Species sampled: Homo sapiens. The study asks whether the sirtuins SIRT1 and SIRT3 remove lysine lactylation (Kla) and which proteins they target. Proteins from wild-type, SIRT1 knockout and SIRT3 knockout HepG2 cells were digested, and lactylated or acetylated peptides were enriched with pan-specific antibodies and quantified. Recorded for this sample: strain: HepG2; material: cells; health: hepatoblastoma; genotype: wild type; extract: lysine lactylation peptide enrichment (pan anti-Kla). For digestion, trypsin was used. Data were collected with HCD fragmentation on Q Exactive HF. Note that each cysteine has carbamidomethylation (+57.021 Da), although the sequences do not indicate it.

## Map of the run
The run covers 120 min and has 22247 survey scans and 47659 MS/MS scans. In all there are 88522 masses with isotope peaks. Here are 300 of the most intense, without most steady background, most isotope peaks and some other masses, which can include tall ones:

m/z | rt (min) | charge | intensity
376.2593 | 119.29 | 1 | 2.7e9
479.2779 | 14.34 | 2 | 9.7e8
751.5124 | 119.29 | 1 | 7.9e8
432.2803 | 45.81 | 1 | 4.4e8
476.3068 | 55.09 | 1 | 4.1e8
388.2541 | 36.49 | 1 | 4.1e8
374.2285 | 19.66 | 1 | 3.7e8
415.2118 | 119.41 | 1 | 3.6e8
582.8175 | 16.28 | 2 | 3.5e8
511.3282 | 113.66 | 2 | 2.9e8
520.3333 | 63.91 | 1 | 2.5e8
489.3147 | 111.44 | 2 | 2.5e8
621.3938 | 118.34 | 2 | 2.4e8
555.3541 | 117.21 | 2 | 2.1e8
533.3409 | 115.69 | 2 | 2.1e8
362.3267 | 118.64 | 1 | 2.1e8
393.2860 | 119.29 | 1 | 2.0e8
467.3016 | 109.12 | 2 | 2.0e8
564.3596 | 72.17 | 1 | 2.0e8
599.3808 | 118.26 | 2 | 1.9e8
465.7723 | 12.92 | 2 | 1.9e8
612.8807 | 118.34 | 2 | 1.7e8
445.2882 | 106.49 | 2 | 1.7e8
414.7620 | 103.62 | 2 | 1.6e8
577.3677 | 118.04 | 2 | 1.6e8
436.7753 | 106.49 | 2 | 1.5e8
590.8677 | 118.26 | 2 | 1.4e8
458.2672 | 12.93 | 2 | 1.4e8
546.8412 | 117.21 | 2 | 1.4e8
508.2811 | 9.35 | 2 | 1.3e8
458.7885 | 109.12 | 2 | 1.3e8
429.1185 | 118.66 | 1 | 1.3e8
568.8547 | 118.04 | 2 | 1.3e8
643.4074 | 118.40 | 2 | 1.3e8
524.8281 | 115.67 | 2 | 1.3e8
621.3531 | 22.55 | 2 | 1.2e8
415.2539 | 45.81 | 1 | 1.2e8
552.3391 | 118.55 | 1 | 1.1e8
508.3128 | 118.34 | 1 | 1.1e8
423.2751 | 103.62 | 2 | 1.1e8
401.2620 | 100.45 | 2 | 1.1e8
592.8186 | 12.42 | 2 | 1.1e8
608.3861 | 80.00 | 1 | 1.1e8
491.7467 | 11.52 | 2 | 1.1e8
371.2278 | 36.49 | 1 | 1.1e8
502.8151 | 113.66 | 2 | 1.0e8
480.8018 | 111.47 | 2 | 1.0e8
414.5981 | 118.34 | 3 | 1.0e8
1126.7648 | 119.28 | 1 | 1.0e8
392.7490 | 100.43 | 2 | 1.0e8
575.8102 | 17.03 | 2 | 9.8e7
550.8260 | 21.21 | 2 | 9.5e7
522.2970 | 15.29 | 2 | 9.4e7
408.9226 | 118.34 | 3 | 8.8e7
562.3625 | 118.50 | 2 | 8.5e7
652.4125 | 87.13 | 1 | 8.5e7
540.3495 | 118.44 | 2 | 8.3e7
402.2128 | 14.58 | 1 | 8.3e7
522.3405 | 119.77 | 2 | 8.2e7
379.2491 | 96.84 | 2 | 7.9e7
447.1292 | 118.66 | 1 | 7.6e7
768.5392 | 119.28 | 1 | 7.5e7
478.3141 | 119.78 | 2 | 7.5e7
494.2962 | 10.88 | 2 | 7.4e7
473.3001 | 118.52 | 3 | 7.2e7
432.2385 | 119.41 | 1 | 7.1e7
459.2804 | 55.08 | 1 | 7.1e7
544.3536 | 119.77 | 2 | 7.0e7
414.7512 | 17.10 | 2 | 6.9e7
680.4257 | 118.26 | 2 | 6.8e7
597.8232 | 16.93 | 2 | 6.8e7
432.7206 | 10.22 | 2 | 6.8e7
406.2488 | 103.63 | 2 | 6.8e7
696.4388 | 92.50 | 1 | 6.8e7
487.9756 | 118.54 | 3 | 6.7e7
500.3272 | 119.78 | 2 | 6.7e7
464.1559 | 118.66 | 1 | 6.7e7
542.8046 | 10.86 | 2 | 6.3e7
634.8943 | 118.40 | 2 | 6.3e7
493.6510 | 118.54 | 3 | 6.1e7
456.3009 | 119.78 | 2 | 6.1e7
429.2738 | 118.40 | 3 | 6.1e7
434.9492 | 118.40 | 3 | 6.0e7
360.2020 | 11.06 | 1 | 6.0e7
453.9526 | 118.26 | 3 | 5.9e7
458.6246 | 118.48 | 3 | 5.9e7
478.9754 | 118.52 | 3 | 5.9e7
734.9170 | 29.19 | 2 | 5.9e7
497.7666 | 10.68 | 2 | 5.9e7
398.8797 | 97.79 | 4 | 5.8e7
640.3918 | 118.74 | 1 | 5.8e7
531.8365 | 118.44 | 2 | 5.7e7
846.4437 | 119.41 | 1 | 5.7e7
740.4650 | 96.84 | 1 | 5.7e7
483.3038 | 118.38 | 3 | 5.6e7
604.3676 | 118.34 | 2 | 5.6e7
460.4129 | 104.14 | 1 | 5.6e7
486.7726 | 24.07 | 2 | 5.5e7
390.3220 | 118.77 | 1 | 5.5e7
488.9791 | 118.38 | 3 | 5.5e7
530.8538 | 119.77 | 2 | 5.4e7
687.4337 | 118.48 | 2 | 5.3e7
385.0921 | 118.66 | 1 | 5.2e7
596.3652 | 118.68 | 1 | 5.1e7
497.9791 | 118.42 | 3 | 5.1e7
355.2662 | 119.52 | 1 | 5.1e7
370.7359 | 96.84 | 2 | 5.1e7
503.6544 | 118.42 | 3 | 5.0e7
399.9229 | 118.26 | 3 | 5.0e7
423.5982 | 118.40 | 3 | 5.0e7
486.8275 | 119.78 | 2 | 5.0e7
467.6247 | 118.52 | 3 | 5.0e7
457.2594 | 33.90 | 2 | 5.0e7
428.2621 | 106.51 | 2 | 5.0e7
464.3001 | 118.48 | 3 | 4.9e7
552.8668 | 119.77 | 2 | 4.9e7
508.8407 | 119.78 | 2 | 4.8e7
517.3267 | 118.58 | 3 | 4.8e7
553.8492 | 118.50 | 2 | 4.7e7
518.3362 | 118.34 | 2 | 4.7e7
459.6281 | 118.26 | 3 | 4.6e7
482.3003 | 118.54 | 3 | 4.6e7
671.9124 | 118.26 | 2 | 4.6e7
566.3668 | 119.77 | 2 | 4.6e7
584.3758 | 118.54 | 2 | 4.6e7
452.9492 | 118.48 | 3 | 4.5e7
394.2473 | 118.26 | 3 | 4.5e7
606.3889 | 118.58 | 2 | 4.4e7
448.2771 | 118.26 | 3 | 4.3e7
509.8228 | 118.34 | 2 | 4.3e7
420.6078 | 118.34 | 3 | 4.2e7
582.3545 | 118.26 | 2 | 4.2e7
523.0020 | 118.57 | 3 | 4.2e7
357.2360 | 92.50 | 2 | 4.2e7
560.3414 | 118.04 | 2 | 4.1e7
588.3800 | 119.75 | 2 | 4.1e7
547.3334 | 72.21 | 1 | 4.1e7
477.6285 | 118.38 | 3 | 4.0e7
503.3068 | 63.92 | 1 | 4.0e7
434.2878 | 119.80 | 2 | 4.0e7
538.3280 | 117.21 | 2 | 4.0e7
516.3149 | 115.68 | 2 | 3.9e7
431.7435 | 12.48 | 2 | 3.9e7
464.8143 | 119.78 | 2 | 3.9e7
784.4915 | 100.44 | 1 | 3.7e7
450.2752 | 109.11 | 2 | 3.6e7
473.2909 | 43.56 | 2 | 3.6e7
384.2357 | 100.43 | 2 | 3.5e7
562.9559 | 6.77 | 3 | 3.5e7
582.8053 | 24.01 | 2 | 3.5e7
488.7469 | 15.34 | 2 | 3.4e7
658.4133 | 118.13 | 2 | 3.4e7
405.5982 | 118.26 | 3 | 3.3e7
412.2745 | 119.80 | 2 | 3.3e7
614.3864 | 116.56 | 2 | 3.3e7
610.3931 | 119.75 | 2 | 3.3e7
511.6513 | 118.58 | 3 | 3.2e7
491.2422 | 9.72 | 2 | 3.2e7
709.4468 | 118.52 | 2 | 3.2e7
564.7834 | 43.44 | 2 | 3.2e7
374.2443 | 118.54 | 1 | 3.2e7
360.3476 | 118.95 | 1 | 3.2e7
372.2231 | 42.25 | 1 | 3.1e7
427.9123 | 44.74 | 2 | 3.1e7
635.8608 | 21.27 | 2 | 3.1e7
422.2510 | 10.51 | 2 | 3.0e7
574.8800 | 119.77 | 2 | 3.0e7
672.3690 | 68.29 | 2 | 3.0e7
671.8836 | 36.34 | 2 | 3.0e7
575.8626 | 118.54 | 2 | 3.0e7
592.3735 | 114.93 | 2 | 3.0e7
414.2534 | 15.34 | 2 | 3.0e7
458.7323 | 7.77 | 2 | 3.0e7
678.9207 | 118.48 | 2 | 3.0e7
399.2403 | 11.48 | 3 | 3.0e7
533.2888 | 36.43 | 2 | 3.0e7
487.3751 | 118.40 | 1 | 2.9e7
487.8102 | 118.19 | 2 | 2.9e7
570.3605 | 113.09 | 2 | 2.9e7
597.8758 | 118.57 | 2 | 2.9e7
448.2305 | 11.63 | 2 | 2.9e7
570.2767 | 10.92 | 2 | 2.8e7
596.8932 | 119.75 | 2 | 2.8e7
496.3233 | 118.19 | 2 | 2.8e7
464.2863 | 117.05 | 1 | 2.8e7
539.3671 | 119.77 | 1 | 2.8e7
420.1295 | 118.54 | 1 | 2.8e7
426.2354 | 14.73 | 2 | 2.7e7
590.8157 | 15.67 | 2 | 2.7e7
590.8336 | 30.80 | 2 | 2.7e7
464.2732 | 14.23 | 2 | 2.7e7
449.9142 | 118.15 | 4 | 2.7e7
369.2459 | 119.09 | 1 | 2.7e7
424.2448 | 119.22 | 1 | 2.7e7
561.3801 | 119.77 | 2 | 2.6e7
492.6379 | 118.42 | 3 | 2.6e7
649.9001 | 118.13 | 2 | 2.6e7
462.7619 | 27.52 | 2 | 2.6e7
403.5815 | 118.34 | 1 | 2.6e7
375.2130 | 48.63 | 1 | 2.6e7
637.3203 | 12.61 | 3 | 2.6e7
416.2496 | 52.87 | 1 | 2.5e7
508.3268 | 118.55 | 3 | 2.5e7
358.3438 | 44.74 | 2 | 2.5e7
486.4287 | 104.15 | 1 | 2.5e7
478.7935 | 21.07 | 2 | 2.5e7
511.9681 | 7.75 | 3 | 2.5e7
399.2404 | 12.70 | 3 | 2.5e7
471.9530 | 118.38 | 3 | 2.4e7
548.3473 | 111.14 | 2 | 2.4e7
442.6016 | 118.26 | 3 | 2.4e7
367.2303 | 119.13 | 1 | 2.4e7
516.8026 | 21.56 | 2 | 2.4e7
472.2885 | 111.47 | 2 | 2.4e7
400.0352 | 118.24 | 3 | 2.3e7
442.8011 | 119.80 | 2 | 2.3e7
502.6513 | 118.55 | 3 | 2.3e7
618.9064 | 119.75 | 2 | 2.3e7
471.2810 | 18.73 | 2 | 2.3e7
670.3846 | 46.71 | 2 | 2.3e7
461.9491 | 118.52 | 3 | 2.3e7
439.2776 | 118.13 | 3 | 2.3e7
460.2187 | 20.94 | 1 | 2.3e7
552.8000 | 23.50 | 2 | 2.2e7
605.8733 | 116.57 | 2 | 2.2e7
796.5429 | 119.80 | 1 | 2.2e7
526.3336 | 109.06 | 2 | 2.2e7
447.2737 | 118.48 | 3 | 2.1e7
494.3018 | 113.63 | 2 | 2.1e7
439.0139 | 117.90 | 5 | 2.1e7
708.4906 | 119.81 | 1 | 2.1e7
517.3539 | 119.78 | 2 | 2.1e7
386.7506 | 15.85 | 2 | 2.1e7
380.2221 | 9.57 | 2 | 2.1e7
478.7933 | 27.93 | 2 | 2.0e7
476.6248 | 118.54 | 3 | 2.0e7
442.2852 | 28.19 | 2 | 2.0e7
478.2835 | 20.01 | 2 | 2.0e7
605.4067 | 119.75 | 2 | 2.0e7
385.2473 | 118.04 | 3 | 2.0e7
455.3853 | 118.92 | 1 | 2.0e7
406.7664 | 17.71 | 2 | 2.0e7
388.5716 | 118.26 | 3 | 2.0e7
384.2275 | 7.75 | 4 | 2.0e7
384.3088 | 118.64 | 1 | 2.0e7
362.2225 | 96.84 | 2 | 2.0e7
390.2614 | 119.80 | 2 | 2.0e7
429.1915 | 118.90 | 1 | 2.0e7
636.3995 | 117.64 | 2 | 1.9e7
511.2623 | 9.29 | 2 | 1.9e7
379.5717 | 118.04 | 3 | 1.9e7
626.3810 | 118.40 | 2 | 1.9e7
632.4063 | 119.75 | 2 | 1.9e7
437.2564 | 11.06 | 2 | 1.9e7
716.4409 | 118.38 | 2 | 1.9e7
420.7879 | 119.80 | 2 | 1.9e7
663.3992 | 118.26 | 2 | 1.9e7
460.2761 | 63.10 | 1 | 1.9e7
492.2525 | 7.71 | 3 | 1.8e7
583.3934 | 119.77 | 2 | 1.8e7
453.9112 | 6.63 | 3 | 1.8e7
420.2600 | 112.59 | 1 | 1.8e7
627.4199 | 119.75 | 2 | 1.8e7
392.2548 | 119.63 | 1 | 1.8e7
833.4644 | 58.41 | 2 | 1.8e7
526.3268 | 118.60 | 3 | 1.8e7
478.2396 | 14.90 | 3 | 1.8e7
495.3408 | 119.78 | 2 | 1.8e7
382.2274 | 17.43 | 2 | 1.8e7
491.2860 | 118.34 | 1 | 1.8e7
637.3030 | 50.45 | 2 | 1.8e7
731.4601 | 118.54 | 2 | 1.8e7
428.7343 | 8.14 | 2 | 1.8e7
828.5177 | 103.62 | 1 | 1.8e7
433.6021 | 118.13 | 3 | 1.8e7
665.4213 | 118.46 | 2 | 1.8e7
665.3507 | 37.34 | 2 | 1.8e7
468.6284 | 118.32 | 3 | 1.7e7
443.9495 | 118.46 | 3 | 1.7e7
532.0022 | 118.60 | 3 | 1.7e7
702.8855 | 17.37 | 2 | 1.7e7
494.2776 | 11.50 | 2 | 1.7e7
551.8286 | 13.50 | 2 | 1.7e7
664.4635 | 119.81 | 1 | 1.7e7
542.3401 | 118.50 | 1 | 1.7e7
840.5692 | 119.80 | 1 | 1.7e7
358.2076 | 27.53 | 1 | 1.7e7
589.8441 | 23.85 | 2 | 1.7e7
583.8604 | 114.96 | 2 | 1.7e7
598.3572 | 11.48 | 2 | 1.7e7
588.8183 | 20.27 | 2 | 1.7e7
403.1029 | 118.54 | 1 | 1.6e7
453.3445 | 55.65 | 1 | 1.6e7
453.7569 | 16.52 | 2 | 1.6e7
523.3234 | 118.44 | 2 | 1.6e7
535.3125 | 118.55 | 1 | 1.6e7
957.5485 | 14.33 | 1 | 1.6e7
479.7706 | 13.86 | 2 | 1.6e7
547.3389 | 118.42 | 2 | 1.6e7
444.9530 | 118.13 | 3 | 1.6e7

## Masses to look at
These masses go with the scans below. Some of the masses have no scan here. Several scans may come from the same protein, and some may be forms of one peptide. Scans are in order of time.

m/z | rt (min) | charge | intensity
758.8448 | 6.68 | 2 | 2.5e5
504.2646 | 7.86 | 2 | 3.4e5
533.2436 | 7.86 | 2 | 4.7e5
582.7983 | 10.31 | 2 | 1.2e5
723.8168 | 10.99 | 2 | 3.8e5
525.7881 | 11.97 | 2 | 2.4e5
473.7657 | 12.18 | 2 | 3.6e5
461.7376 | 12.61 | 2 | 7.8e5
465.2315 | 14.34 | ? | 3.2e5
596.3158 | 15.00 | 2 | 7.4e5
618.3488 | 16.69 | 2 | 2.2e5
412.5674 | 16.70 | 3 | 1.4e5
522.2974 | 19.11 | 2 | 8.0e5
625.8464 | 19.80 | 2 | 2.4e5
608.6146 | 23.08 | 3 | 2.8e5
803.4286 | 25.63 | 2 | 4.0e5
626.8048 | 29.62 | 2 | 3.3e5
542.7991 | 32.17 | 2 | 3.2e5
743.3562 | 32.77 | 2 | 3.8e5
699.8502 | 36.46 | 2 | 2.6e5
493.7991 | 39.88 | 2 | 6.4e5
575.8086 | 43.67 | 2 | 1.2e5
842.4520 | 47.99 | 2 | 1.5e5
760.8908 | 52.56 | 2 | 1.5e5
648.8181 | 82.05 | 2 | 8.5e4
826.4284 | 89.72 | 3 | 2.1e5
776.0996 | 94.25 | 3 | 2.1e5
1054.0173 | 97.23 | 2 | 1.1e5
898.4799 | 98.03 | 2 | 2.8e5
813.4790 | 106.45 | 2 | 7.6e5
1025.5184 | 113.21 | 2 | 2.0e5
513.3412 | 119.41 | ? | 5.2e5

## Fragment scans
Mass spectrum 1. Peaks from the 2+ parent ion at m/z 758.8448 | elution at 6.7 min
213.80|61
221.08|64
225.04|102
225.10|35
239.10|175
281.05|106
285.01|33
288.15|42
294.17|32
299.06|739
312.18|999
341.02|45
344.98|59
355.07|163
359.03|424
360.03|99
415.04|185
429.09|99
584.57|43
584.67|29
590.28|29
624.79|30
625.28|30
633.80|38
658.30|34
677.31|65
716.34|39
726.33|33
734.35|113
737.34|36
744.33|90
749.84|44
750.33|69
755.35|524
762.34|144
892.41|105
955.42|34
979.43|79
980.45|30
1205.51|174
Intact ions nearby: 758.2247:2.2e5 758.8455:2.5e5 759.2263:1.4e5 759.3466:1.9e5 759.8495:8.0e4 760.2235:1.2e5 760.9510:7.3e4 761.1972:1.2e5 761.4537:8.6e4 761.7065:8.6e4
Match: YSSK(+72.02)SHPSSGDHR [0.85]; alternatively anything else [0.15]
From: WW domain-containing adapter protein with coiled-coil (WAC, Q9BTA9)
Matched peaks: 225.10 internal SH | 288.15 internal SK(+72.02) | 294.17 y2-H2O | 312.18 y2 | 590.28 y10++ | 624.79 y11-H2O++ | 625.28 b5 | 633.80 y11++ | 658.30 y6 | 677.31 y12++ | 734.35 a6 | 737.34 y7-H2O | 744.33 b6-H2O | 749.84 precursor-H2O++ | 750.33 precursor-NH3++ | 755.35 y7 | 762.34 b6 | 892.41 y8 | 979.43 y9 | 1205.51 b11

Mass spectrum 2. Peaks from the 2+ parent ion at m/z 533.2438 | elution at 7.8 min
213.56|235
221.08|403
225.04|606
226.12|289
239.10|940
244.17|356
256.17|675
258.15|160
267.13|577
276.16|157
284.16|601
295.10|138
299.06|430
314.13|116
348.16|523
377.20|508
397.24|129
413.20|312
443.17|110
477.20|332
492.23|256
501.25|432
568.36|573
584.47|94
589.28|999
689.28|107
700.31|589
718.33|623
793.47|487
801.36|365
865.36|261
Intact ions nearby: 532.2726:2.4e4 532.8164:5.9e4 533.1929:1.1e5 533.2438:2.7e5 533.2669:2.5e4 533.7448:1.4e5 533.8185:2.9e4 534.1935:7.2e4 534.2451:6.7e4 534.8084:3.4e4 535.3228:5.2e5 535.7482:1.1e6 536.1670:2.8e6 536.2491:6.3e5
Match: K(+72.02)M(+15.99)EPDTEK [0.90]
From: E3 ubiquitin-protein ligase RBBP6 (RBBP6, Q7Z6E9)
Matched peaks: 258.15 y2-H2O | 276.16 y2 | 284.16 b2-CH4SO | 314.13 internal PDT | 348.16 b2 | 377.20 y3 | 413.20 b3-CH4SO | 443.17 internal EPDT | 477.20 b3 | 492.23 y4 | 501.25 precursor-CH4SO++ | 589.28 y5 | 689.28 b5 | 700.31 y6-H2O | 718.33 y6 | 801.36 y7-CH4SO | 865.36 y7

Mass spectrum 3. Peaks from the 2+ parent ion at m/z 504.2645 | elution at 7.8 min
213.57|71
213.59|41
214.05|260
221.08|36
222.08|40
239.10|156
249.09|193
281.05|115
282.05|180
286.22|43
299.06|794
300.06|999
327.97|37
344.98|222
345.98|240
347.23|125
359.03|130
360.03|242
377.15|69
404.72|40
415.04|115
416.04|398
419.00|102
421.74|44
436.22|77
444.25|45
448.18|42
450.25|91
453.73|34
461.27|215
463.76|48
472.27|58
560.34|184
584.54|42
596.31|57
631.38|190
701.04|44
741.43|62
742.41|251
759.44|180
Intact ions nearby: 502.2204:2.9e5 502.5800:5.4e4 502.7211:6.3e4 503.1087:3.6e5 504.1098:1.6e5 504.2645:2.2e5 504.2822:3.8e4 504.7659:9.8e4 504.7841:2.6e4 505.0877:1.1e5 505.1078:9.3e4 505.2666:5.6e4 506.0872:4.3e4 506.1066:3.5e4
Match: TM(+15.99)QAVNK(+72.02)K [0.85]; alternatively anything else [0.15]
From: Charged multivesicular body protein 2b (CHMP2B, Q9UQN3)
Matched peaks: 249.09 b2 | 347.23 y2 | 377.15 b3 | 421.74 y7-CH4SO++ | 444.25 y3-NH3 | 448.18 b4 | 453.73 y7++ | 461.27 y3 | 560.34 y4 | 631.38 y5 | 742.41 y6-NH3 | 759.44 y6

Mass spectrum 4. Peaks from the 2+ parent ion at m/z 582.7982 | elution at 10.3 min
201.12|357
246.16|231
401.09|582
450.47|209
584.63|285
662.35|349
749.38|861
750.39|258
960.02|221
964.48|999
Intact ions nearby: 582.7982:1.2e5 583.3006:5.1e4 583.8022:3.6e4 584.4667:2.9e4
Match: SLSQSSK(+72.02)EAR [0.40]; alternatively anything else [0.60]
From: E3 ubiquitin-protein ligase RBBP6 (RBBP6, Q7Z6E9), if the peptide is right
Matched peaks: 201.12 b2 | 246.16 y2 | 662.35 y5 | 749.38 y6 | 964.48 y8

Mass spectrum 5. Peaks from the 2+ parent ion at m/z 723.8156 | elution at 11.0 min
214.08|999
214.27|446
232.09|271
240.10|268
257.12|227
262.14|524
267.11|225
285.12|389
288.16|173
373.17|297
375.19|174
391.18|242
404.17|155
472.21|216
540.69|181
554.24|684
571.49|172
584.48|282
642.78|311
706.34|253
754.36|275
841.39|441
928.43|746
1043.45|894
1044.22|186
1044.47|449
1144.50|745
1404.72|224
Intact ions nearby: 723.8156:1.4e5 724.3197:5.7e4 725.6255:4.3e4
Match: GSSATDSSK(+72.02)YEDK [0.90]
From: PWWP domain-containing protein 2A (PWWP2A, Q96N64)
Matched peaks: 214.08 b3-H2O | 232.09 b3 | 262.14 y2 | 285.12 b4-H2O | 373.17 y3-H2O | 391.18 y3 | 404.17 b5 | 554.24 y4 | 642.78 y11-H2O++ | 754.36 y5 | 841.39 y6 | 928.43 y7 | 1043.45 y8 | 1144.50 y9

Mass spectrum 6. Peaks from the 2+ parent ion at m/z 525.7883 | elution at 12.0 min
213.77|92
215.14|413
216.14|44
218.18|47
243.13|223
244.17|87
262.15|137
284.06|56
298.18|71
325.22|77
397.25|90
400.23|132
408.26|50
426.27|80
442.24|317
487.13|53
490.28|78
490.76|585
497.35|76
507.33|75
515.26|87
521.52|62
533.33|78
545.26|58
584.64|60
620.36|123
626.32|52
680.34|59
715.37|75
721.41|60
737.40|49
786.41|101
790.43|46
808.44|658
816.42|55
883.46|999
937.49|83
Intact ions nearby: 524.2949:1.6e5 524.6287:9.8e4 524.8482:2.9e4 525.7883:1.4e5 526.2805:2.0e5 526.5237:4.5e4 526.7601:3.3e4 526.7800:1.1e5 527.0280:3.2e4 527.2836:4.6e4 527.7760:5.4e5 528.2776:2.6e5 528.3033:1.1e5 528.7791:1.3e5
Match: LESTSSK(+72.02)VK [0.85]; alternatively anything else [0.15]
From: E3 ubiquitin-protein ligase RBBP6 (RBBP6, Q7Z6E9)
Matched peaks: 215.14 a2 | 243.13 b2 | 533.33 y4 | 620.36 y5 | 721.41 y6 | 790.43 y7-H2O | 808.44 y7 | 937.49 y8

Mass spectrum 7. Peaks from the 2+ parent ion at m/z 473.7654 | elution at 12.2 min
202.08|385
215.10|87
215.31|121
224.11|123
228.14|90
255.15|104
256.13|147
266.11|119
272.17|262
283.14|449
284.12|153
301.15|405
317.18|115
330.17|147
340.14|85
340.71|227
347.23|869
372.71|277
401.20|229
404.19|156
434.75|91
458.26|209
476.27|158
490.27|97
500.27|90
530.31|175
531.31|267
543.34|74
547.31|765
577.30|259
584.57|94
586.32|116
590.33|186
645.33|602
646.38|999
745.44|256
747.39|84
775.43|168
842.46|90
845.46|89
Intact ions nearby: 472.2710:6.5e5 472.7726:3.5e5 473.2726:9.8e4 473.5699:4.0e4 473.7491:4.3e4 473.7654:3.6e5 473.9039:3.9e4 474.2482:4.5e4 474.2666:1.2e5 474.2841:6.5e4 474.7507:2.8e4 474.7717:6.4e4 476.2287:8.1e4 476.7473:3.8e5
Match: NSVVAEK(+72.02)K [0.50]; alternatively NSVVAEKK(+72.02) [0.35]
From: PWWP domain-containing protein 2A (PWWP2A, Q96N64)
Matched peaks for the first candidate: 202.08 b2 | 283.14 b3-H2O | 284.12 b3-NH3 | 301.15 b3 | 330.17 internal EK(+72.02) | 347.23 y2 | 401.20 internal AEK(+72.02) | 458.26 y3-H2O | 476.27 y3 | 500.27 internal VAEK(+72.02) | 547.31 y4 | 646.38 y5 | 745.44 y6

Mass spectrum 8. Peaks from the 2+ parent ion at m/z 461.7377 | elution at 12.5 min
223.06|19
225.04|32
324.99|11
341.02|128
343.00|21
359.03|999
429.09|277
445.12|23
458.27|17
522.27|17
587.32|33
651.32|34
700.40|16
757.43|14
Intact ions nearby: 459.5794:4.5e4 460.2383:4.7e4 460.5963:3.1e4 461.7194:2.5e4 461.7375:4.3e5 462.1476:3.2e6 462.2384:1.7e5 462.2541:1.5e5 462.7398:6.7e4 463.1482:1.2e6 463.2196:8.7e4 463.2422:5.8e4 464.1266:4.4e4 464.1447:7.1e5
Match: TGLEK(+72.02)M(+15.99)R [0.40]; alternatively anything else [0.60]
From: PWWP domain-containing protein 2A (PWWP2A, Q96N64), if the peptide is right
Matched peaks: 458.27 y3-CH4SO | 522.27 y3 | 587.32 y4-CH4SO | 651.32 y4 | 700.40 y5-CH4SO

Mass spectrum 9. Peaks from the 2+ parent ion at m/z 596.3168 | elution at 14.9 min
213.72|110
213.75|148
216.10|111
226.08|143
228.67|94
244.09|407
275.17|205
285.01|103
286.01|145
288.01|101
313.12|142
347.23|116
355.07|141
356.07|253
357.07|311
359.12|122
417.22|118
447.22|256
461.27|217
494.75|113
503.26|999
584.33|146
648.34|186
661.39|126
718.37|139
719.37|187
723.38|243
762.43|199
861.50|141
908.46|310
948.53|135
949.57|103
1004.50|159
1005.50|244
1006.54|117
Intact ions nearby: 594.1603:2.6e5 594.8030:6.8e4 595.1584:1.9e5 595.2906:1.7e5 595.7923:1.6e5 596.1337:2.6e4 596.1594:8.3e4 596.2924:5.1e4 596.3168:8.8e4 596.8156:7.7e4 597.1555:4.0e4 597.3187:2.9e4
Match: NESVTTVNK(+72.02)K [0.85]; alternatively anything else [0.15]
From: PWWP domain-containing protein 2A (PWWP2A, Q96N64)
Matched peaks: 216.10 a2 | 226.08 b2-H2O | 244.09 b2 | 313.12 b3-H2O | 347.23 y2 | 461.27 y3 | 661.39 y5 | 762.43 y6 | 861.50 y7 | 948.53 y8

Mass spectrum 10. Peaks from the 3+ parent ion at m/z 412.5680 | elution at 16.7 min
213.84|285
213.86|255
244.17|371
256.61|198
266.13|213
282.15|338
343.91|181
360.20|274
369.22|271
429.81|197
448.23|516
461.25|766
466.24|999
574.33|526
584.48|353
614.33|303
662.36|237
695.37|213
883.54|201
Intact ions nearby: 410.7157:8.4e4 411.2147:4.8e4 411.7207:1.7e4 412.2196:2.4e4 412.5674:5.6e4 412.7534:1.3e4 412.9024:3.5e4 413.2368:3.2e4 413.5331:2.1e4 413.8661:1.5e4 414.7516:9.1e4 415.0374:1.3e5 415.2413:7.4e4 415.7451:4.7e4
Match: HQK(+72.02)PVLTGQR [0.90]
From: eIF5-mimic protein 1 (BZW2, Q9Y6E2)
Matched peaks: 266.13 b2 | 282.15 b4++ | 360.20 y3 | 448.23 b3-H2O | 461.25 y4 | 466.24 b3 | 574.33 y5 | 662.36 b5

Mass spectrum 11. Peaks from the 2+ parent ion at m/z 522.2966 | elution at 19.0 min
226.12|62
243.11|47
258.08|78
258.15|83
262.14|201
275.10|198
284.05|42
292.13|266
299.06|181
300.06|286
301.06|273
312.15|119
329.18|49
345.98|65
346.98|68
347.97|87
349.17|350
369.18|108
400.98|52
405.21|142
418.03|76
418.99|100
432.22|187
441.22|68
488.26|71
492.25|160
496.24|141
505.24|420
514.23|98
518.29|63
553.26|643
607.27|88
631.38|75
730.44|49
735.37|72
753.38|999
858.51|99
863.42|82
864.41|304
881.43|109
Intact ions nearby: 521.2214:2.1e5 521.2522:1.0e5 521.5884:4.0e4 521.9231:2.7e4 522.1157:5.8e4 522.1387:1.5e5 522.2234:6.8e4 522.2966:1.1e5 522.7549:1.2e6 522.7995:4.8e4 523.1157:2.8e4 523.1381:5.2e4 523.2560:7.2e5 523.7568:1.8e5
Match: NAGAVIGK(+72.02)GGK [0.30]; alternatively NAGAVIGKGGK(+72.02) [0.10]; alternatively anything else [0.60]
From: Heterogeneous nuclear ribonucleoprotein K (HNRNPK, P61978), if the peptide is right
Matched peaks for the first candidate: 243.11 b3 | 518.29 y5 | 631.38 y6 | 730.44 y7 | 858.51 y9

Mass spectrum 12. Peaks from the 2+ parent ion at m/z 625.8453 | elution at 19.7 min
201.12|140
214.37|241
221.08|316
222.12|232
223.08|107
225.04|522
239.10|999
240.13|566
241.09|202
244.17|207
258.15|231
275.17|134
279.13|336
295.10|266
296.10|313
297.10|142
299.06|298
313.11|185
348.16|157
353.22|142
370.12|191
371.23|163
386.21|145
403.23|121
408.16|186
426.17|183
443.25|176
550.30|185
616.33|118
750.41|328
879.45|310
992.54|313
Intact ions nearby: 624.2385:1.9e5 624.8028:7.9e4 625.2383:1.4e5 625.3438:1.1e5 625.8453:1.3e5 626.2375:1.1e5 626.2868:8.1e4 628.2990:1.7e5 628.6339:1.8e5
Match: EKLEK(+72.02)FQQK as its M+1 isotope [0.90]
From: Valine--tRNA ligase (VARS1, P26640)
Matched peaks: 240.13 b2-H2O | 258.15 b2 | 275.17 y2 | 353.22 b3-H2O | 371.23 b3 | 386.21 y3-NH3 | 403.23 y3 | 443.25 internal LEK(+72.02) | 550.30 y4 | 616.33 precursor-H2O++ | 750.41 y5 | 879.45 y6 | 992.54 y7

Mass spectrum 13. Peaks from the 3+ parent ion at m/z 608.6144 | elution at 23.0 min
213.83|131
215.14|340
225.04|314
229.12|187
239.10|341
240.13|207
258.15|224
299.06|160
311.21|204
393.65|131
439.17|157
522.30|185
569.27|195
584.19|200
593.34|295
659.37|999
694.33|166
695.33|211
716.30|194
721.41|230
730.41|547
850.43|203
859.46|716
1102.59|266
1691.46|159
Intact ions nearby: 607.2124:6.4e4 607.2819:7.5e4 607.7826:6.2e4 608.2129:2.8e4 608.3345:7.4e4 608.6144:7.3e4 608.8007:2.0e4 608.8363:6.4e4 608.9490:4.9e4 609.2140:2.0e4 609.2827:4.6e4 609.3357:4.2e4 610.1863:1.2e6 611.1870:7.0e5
Match: RPAEDM(+15.99)EEEQAFK(+72.02)R [0.40]; alternatively anything else [0.60]
From: Heterogeneous nuclear ribonucleoprotein K (HNRNPK, P61978), if the peptide is right
Matched peaks: 522.30 y3 | 569.27 b5 | 593.34 y4 | 716.30 b6 | 721.41 y5 | 850.43 y6

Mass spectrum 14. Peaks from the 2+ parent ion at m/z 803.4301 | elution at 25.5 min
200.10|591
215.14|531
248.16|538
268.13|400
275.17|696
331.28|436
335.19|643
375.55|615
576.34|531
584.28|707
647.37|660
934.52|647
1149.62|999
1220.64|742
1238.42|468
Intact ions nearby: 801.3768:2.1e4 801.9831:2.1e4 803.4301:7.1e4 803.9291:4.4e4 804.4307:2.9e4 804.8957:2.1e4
Match: VSAQANTSK(+72.02)AQLSTK [0.90]
From: PWWP domain-containing protein 2A (PWWP2A, Q96N64)
Matched peaks: 200.10 internal AQ | 248.16 y2 | 335.19 y3 | 576.34 y5 | 647.37 y6 | 934.52 y8 | 1149.62 y10 | 1220.64 y11

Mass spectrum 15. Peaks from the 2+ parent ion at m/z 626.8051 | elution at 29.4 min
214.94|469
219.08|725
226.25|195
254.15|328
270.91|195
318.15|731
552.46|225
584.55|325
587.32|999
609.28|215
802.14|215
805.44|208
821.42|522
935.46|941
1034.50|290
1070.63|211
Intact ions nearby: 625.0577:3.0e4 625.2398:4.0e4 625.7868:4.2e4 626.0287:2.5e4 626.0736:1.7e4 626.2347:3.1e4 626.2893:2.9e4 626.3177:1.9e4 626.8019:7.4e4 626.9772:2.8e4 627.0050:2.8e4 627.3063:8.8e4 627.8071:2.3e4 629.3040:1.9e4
Match: M(+15.99)AVNSFPK(+72.02)DR [0.40]; alternatively anything else [0.60]
From: WW domain-containing adapter protein with coiled-coil (WAC, Q9BTA9), if the peptide is right
Matched peaks: 219.08 b2 | 254.15 b3-CH4SO | 318.15 b3 | 587.32 y4 | 821.42 y6 | 935.46 y7

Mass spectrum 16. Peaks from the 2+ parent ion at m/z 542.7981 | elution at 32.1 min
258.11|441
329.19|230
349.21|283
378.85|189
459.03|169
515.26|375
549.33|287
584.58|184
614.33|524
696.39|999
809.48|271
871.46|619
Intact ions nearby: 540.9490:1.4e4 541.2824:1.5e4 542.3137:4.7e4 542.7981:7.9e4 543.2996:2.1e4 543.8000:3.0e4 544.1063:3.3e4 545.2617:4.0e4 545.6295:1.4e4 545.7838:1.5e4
Match: SSTIFK(+72.02)TTK [0.90]
From: Nuclear factor of activated T-cells 5 (NFAT5, O94916)
Matched peaks: 258.11 b3-H2O | 349.21 y3 | 549.33 y4 | 696.39 y5 | 809.48 y6

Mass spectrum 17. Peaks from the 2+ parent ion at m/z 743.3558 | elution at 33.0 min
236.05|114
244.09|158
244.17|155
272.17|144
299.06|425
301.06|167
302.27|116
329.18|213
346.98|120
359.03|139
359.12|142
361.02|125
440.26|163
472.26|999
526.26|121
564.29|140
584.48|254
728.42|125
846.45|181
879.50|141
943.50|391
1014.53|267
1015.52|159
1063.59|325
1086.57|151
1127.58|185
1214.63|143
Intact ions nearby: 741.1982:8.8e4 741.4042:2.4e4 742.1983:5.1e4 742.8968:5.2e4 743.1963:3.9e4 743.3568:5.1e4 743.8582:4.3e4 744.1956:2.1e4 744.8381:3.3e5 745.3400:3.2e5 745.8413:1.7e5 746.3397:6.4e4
Match: DAGDPSPPNK(+72.02)M(+15.99)LR [0.40]; alternatively anything else [0.60]
From: WW domain-containing adapter protein with coiled-coil (WAC, Q9BTA9), if the peptide is right
Matched peaks: 244.09 b3 | 359.12 b4 | 440.26 y7-CH4SO++ | 472.26 y7++ | 564.29 y9++ | 846.45 y6 | 879.50 y7-CH4SO | 943.50 y7 | 1063.59 y9-CH4SO | 1127.58 y9

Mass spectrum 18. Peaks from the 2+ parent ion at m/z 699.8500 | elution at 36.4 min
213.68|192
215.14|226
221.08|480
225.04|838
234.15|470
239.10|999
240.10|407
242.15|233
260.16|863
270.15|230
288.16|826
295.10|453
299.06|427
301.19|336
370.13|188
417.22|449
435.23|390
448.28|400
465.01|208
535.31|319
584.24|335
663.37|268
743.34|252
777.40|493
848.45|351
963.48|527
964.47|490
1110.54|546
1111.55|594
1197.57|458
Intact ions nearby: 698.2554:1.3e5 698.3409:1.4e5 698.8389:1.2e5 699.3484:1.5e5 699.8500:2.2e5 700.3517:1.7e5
Match: K(+72.02)SFDANGASTLSK as its M+1 isotope [0.90]
From: WW domain-containing adapter protein with coiled-coil (WAC, Q9BTA9)
Matched peaks: 215.14 internal TL | 234.15 y2 | 260.16 a2 | 270.15 b2-H2O | 288.16 b2 | 417.22 b3-H2O | 435.23 b3 | 448.28 y4 | 535.31 y5 | 663.37 y7 | 777.40 y8 | 848.45 y9 | 963.48 y10 | 1110.54 y11 | 1111.55 y11 isotope | 1197.57 y12

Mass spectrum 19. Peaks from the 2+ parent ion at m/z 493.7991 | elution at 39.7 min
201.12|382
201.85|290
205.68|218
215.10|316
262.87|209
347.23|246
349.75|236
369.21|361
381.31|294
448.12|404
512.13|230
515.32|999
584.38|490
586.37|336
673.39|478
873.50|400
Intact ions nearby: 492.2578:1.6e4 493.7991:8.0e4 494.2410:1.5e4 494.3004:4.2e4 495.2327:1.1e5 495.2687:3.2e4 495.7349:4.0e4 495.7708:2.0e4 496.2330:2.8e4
Match: ISLSAPAK(+72.02)K [0.85]; alternatively ISLSAPAKK(+72.02) [0.05]
From: E3 ubiquitin-protein ligase RBBP6 (RBBP6, Q7Z6E9)
Matched peaks for the first candidate: 201.12 b2 | 347.23 y2 | 369.21 internal PAK(+72.02) | 515.32 y4 | 586.37 y5 | 673.39 y6 | 873.50 y8

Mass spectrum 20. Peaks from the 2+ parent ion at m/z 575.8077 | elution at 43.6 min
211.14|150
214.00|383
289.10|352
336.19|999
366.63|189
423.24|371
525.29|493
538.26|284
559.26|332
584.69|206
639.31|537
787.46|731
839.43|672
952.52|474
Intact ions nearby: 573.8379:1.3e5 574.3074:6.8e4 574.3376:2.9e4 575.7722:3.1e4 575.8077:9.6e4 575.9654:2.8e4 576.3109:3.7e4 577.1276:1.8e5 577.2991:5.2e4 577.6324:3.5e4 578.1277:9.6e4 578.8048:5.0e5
Match: TPLK(+72.02)TDTFR [0.90]
From: Transforming acidic coiled-coil-containing protein 2 (TACC2, O95359)
Matched peaks: 211.14 internal PL | 423.24 y3 | 525.29 y8++ | 538.26 y4 | 639.31 y5 | 839.43 y6 | 952.52 y7

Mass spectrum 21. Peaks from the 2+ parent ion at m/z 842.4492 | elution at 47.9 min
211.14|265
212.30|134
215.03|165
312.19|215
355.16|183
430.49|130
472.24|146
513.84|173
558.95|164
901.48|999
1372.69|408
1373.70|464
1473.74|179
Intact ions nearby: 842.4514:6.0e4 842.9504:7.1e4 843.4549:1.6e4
Match: LPTPTSSVPAQK(+72.02)TER [0.35]; alternatively anything else [0.65]
From: WW domain-containing adapter protein with coiled-coil (WAC, Q9BTA9), if the peptide is right
Matched peaks: 211.14 b2 | 312.19 b3 | 472.24 internal PTSSV | 901.48 y7 | 1372.69 y12 | 1373.70 y12 isotope | 1473.74 y13

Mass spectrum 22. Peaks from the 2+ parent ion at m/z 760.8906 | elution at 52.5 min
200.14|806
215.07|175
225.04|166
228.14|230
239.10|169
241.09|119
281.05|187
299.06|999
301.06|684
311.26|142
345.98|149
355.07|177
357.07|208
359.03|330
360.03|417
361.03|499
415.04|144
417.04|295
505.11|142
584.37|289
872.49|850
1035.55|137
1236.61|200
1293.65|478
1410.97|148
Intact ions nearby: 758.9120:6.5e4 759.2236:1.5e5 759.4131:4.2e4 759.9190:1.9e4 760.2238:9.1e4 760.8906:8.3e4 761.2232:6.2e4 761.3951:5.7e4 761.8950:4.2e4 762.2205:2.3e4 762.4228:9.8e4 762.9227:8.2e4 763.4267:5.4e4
Match: NIGSNYPEK(+72.02)LSAR [0.35]; alternatively anything else [0.65]
From: E3 ubiquitin-protein ligase RBBP6 (RBBP6, Q7Z6E9), if the peptide is right
Matched peaks: 200.14 a2 | 228.14 b2 | 872.49 y7 | 1035.55 y8 | 1293.65 y11

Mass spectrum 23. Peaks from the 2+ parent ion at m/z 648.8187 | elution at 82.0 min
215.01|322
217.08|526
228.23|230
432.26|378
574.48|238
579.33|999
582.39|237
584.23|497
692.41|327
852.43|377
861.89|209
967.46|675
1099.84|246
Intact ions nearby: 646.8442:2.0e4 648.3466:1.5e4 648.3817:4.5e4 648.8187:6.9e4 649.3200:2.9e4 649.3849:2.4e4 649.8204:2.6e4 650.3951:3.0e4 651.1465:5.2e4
Match: TDLDCIFGK(+72.02)R [0.90]
From: PIN2/TERF1-interacting telomerase inhibitor 1 (PINX1, Q96BK5)
Matched peaks: 217.08 b2 | 432.26 y3 | 579.33 y4 | 692.41 y5 | 967.46 y7

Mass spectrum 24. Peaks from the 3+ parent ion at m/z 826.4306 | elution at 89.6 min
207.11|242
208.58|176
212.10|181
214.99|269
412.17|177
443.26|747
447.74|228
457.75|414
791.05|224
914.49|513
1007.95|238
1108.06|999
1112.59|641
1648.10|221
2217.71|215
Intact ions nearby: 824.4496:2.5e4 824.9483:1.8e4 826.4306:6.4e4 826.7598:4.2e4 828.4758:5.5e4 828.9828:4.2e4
Match: SFDANGASTLSK(+72.02)LPTPTSSVPAQK as its M+1 isotope [0.35]; alternatively anything else [0.65]
From: WW domain-containing adapter protein with coiled-coil (WAC, Q9BTA9), if the peptide is right
Matched peaks: 207.11 a2 | 443.26 y4 | 457.75 y9++ | 914.49 y9 | 1112.59 y11

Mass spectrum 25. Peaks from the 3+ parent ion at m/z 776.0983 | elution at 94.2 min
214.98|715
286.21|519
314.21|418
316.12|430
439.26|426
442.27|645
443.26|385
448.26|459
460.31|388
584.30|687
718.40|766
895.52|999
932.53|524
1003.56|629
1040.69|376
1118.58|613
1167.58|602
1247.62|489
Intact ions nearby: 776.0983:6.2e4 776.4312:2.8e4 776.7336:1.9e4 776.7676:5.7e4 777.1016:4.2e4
Match: K(+72.02)LQKPVEIAEDATLEETLVK [0.30]; alternatively KLQK(+72.02)PVEIAEDATLEETLVK [0.05]; alternatively anything else [0.65]
From: PIN2/TERF1-interacting telomerase inhibitor 1 (PINX1, Q96BK5), if the peptide is right
Matched peaks for the first candidate: 286.21 a2 | 314.21 b2 | 439.26 b7-H2O++ | 442.27 b3 | 448.26 b7++ | 460.31 y4 | 718.40 y6 | 895.52 b7 | 932.53 y8 | 1003.56 y9 | 1118.58 y10 | 1247.62 y11

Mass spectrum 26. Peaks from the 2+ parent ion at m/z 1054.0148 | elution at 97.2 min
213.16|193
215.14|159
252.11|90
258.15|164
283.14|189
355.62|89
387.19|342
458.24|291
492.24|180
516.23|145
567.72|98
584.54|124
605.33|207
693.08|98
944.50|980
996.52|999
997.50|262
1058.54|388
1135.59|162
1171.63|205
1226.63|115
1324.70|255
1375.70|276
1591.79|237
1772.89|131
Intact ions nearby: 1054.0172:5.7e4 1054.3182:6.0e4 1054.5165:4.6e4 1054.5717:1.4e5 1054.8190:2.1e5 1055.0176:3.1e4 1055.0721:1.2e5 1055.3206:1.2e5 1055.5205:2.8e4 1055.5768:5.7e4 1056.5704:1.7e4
Match: K(+72.02)GEESEGFLNPELLETSR [0.90]
From: E3 ubiquitin-protein ligase RBBP6 (RBBP6, Q7Z6E9)
Matched peaks: 258.15 b2 | 387.19 b3 | 492.24 y4 | 516.23 b4 | 605.33 y5 | 944.50 y8 | 1058.54 y9 | 1171.63 y10 | 1375.70 y12 | 1591.79 y14

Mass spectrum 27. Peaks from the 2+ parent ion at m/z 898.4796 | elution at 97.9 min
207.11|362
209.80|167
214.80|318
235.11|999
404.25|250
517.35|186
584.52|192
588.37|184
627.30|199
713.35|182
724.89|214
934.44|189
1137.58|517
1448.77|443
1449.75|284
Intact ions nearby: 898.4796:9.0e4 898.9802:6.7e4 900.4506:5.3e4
Match: YAIPTIDAEAYAIGK(+72.02)K [0.35]; alternatively anything else [0.65]
From: E3 ubiquitin-protein ligase RBBP6 (RBBP6, Q7Z6E9), if the peptide is right
Matched peaks: 207.11 a2 | 235.11 b2 | 404.25 y3 | 588.37 y5 | 627.30 internal PTIDAE | 724.89 y13++ | 1137.58 y10 | 1448.77 y13

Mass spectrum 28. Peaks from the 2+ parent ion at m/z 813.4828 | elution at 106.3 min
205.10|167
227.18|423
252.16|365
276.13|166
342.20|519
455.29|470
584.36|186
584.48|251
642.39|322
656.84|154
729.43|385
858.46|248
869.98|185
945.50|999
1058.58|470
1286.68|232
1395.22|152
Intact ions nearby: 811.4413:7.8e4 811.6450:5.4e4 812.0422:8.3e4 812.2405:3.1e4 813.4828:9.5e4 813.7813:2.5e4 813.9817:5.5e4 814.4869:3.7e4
Match: IILDLISESPIK(+72.02)GR [0.85]; alternatively anything else [0.15]
From: Heterogeneous nuclear ribonucleoprotein K (HNRNPK, P61978)
Matched peaks: 227.18 b2 | 342.20 internal ILD | 455.29 b4 | 642.39 y5 | 729.43 y6 | 858.46 y7 | 945.50 y8 | 1058.58 y9 | 1286.68 y11

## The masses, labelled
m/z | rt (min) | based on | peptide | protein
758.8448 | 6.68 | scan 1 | YSSK(+72.02)SHPSSGDHR | WAC
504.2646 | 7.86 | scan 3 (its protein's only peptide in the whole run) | TM(+15.99)QAVNK(+72.02)K | CHMP2B (rests on one peptide)
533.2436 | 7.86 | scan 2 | K(+72.02)M(+15.99)EPDTEK | RBBP6
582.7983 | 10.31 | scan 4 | SLSQSSK(+72.02)EAR (only a guess) | RBBP6, if the peptide is right
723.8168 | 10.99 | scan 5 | GSSATDSSK(+72.02)YEDK | PWWP2A
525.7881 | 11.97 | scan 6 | LESTSSK(+72.02)VK | RBBP6
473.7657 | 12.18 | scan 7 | NSVVAEK(+72.02)K (site uncertain) | PWWP2A
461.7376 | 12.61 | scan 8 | TGLEK(+72.02)M(+15.99)R (only a guess) | PWWP2A, if the peptide is right
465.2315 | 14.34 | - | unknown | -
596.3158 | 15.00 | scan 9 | NESVTTVNK(+72.02)K | PWWP2A
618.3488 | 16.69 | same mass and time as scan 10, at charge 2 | HQK(+72.02)PVLTGQR | BZW2
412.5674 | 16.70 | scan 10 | HQK(+72.02)PVLTGQR | BZW2
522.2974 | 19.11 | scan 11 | NAGAVIGK(+72.02)GGK (only a guess) | HNRNPK, if the peptide is right
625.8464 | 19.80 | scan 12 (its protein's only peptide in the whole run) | EKLEK(+72.02)FQQK as its M+1 isotope | VARS1 (rests on one peptide)
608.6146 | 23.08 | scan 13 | RPAEDM(+15.99)EEEQAFK(+72.02)R (only a guess) | HNRNPK, if the peptide is right
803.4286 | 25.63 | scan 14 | VSAQANTSK(+72.02)AQLSTK | PWWP2A
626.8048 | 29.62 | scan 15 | M(+15.99)AVNSFPK(+72.02)DR (only a guess) | WAC, if the peptide is right
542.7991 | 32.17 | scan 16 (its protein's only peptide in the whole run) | SSTIFK(+72.02)TTK | NFAT5 (rests on one peptide)
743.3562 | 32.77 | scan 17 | DAGDPSPPNK(+72.02)M(+15.99)LR (only a guess) | WAC, if the peptide is right
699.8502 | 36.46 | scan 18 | K(+72.02)SFDANGASTLSK as its M+1 isotope | WAC
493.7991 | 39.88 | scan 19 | ISLSAPAK(+72.02)K (site uncertain) | RBBP6
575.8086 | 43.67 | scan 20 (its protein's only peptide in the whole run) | TPLK(+72.02)TDTFR | TACC2 (rests on one peptide)
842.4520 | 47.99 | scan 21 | LPTPTSSVPAQK(+72.02)TER (only a guess) | WAC, if the peptide is right
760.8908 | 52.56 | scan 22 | NIGSNYPEK(+72.02)LSAR (only a guess) | RBBP6, if the peptide is right
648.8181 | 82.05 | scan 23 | TDLDCIFGK(+72.02)R | PINX1
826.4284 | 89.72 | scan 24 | SFDANGASTLSK(+72.02)LPTPTSSVPAQK as its M+1 isotope (only a guess) | WAC, if the peptide is right
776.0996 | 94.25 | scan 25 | K(+72.02)LQKPVEIAEDATLEETLVK (only a guess) | PINX1, if the peptide is right
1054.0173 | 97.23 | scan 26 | K(+72.02)GEESEGFLNPELLETSR | RBBP6
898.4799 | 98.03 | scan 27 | YAIPTIDAEAYAIGK(+72.02)K (only a guess) | RBBP6, if the peptide is right
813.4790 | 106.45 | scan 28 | IILDLISESPIK(+72.02)GR | HNRNPK
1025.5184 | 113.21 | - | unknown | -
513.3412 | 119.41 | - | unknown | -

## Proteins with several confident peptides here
- Scans 1 and 18: 2 peptides of WW domain-containing adapter protein with coiled-coil (WAC, Q9BTA9). These scans cover residues 30-42 and 278-290 of its 647 residues. Scans 15, 17, 21 and 24 may belong here too.
- Scans 2, 6, 19 and 26: 4 peptides of E3 ubiquitin-protein ligase RBBP6 (RBBP6, Q7Z6E9). These scans cover residues 941-958, 1183-1190, 1200-1208 and 1235-1243 of its 1792 residues. Scans 4, 22 and 27 may belong here too.
- Scans 5, 7, 9 and 14: 4 peptides of PWWP domain-containing protein 2A (PWWP2A, Q96N64). These scans cover residues 327-334, 339-351, 355-364 and 401-415 of its 755 residues. Scan 8 may belong here too.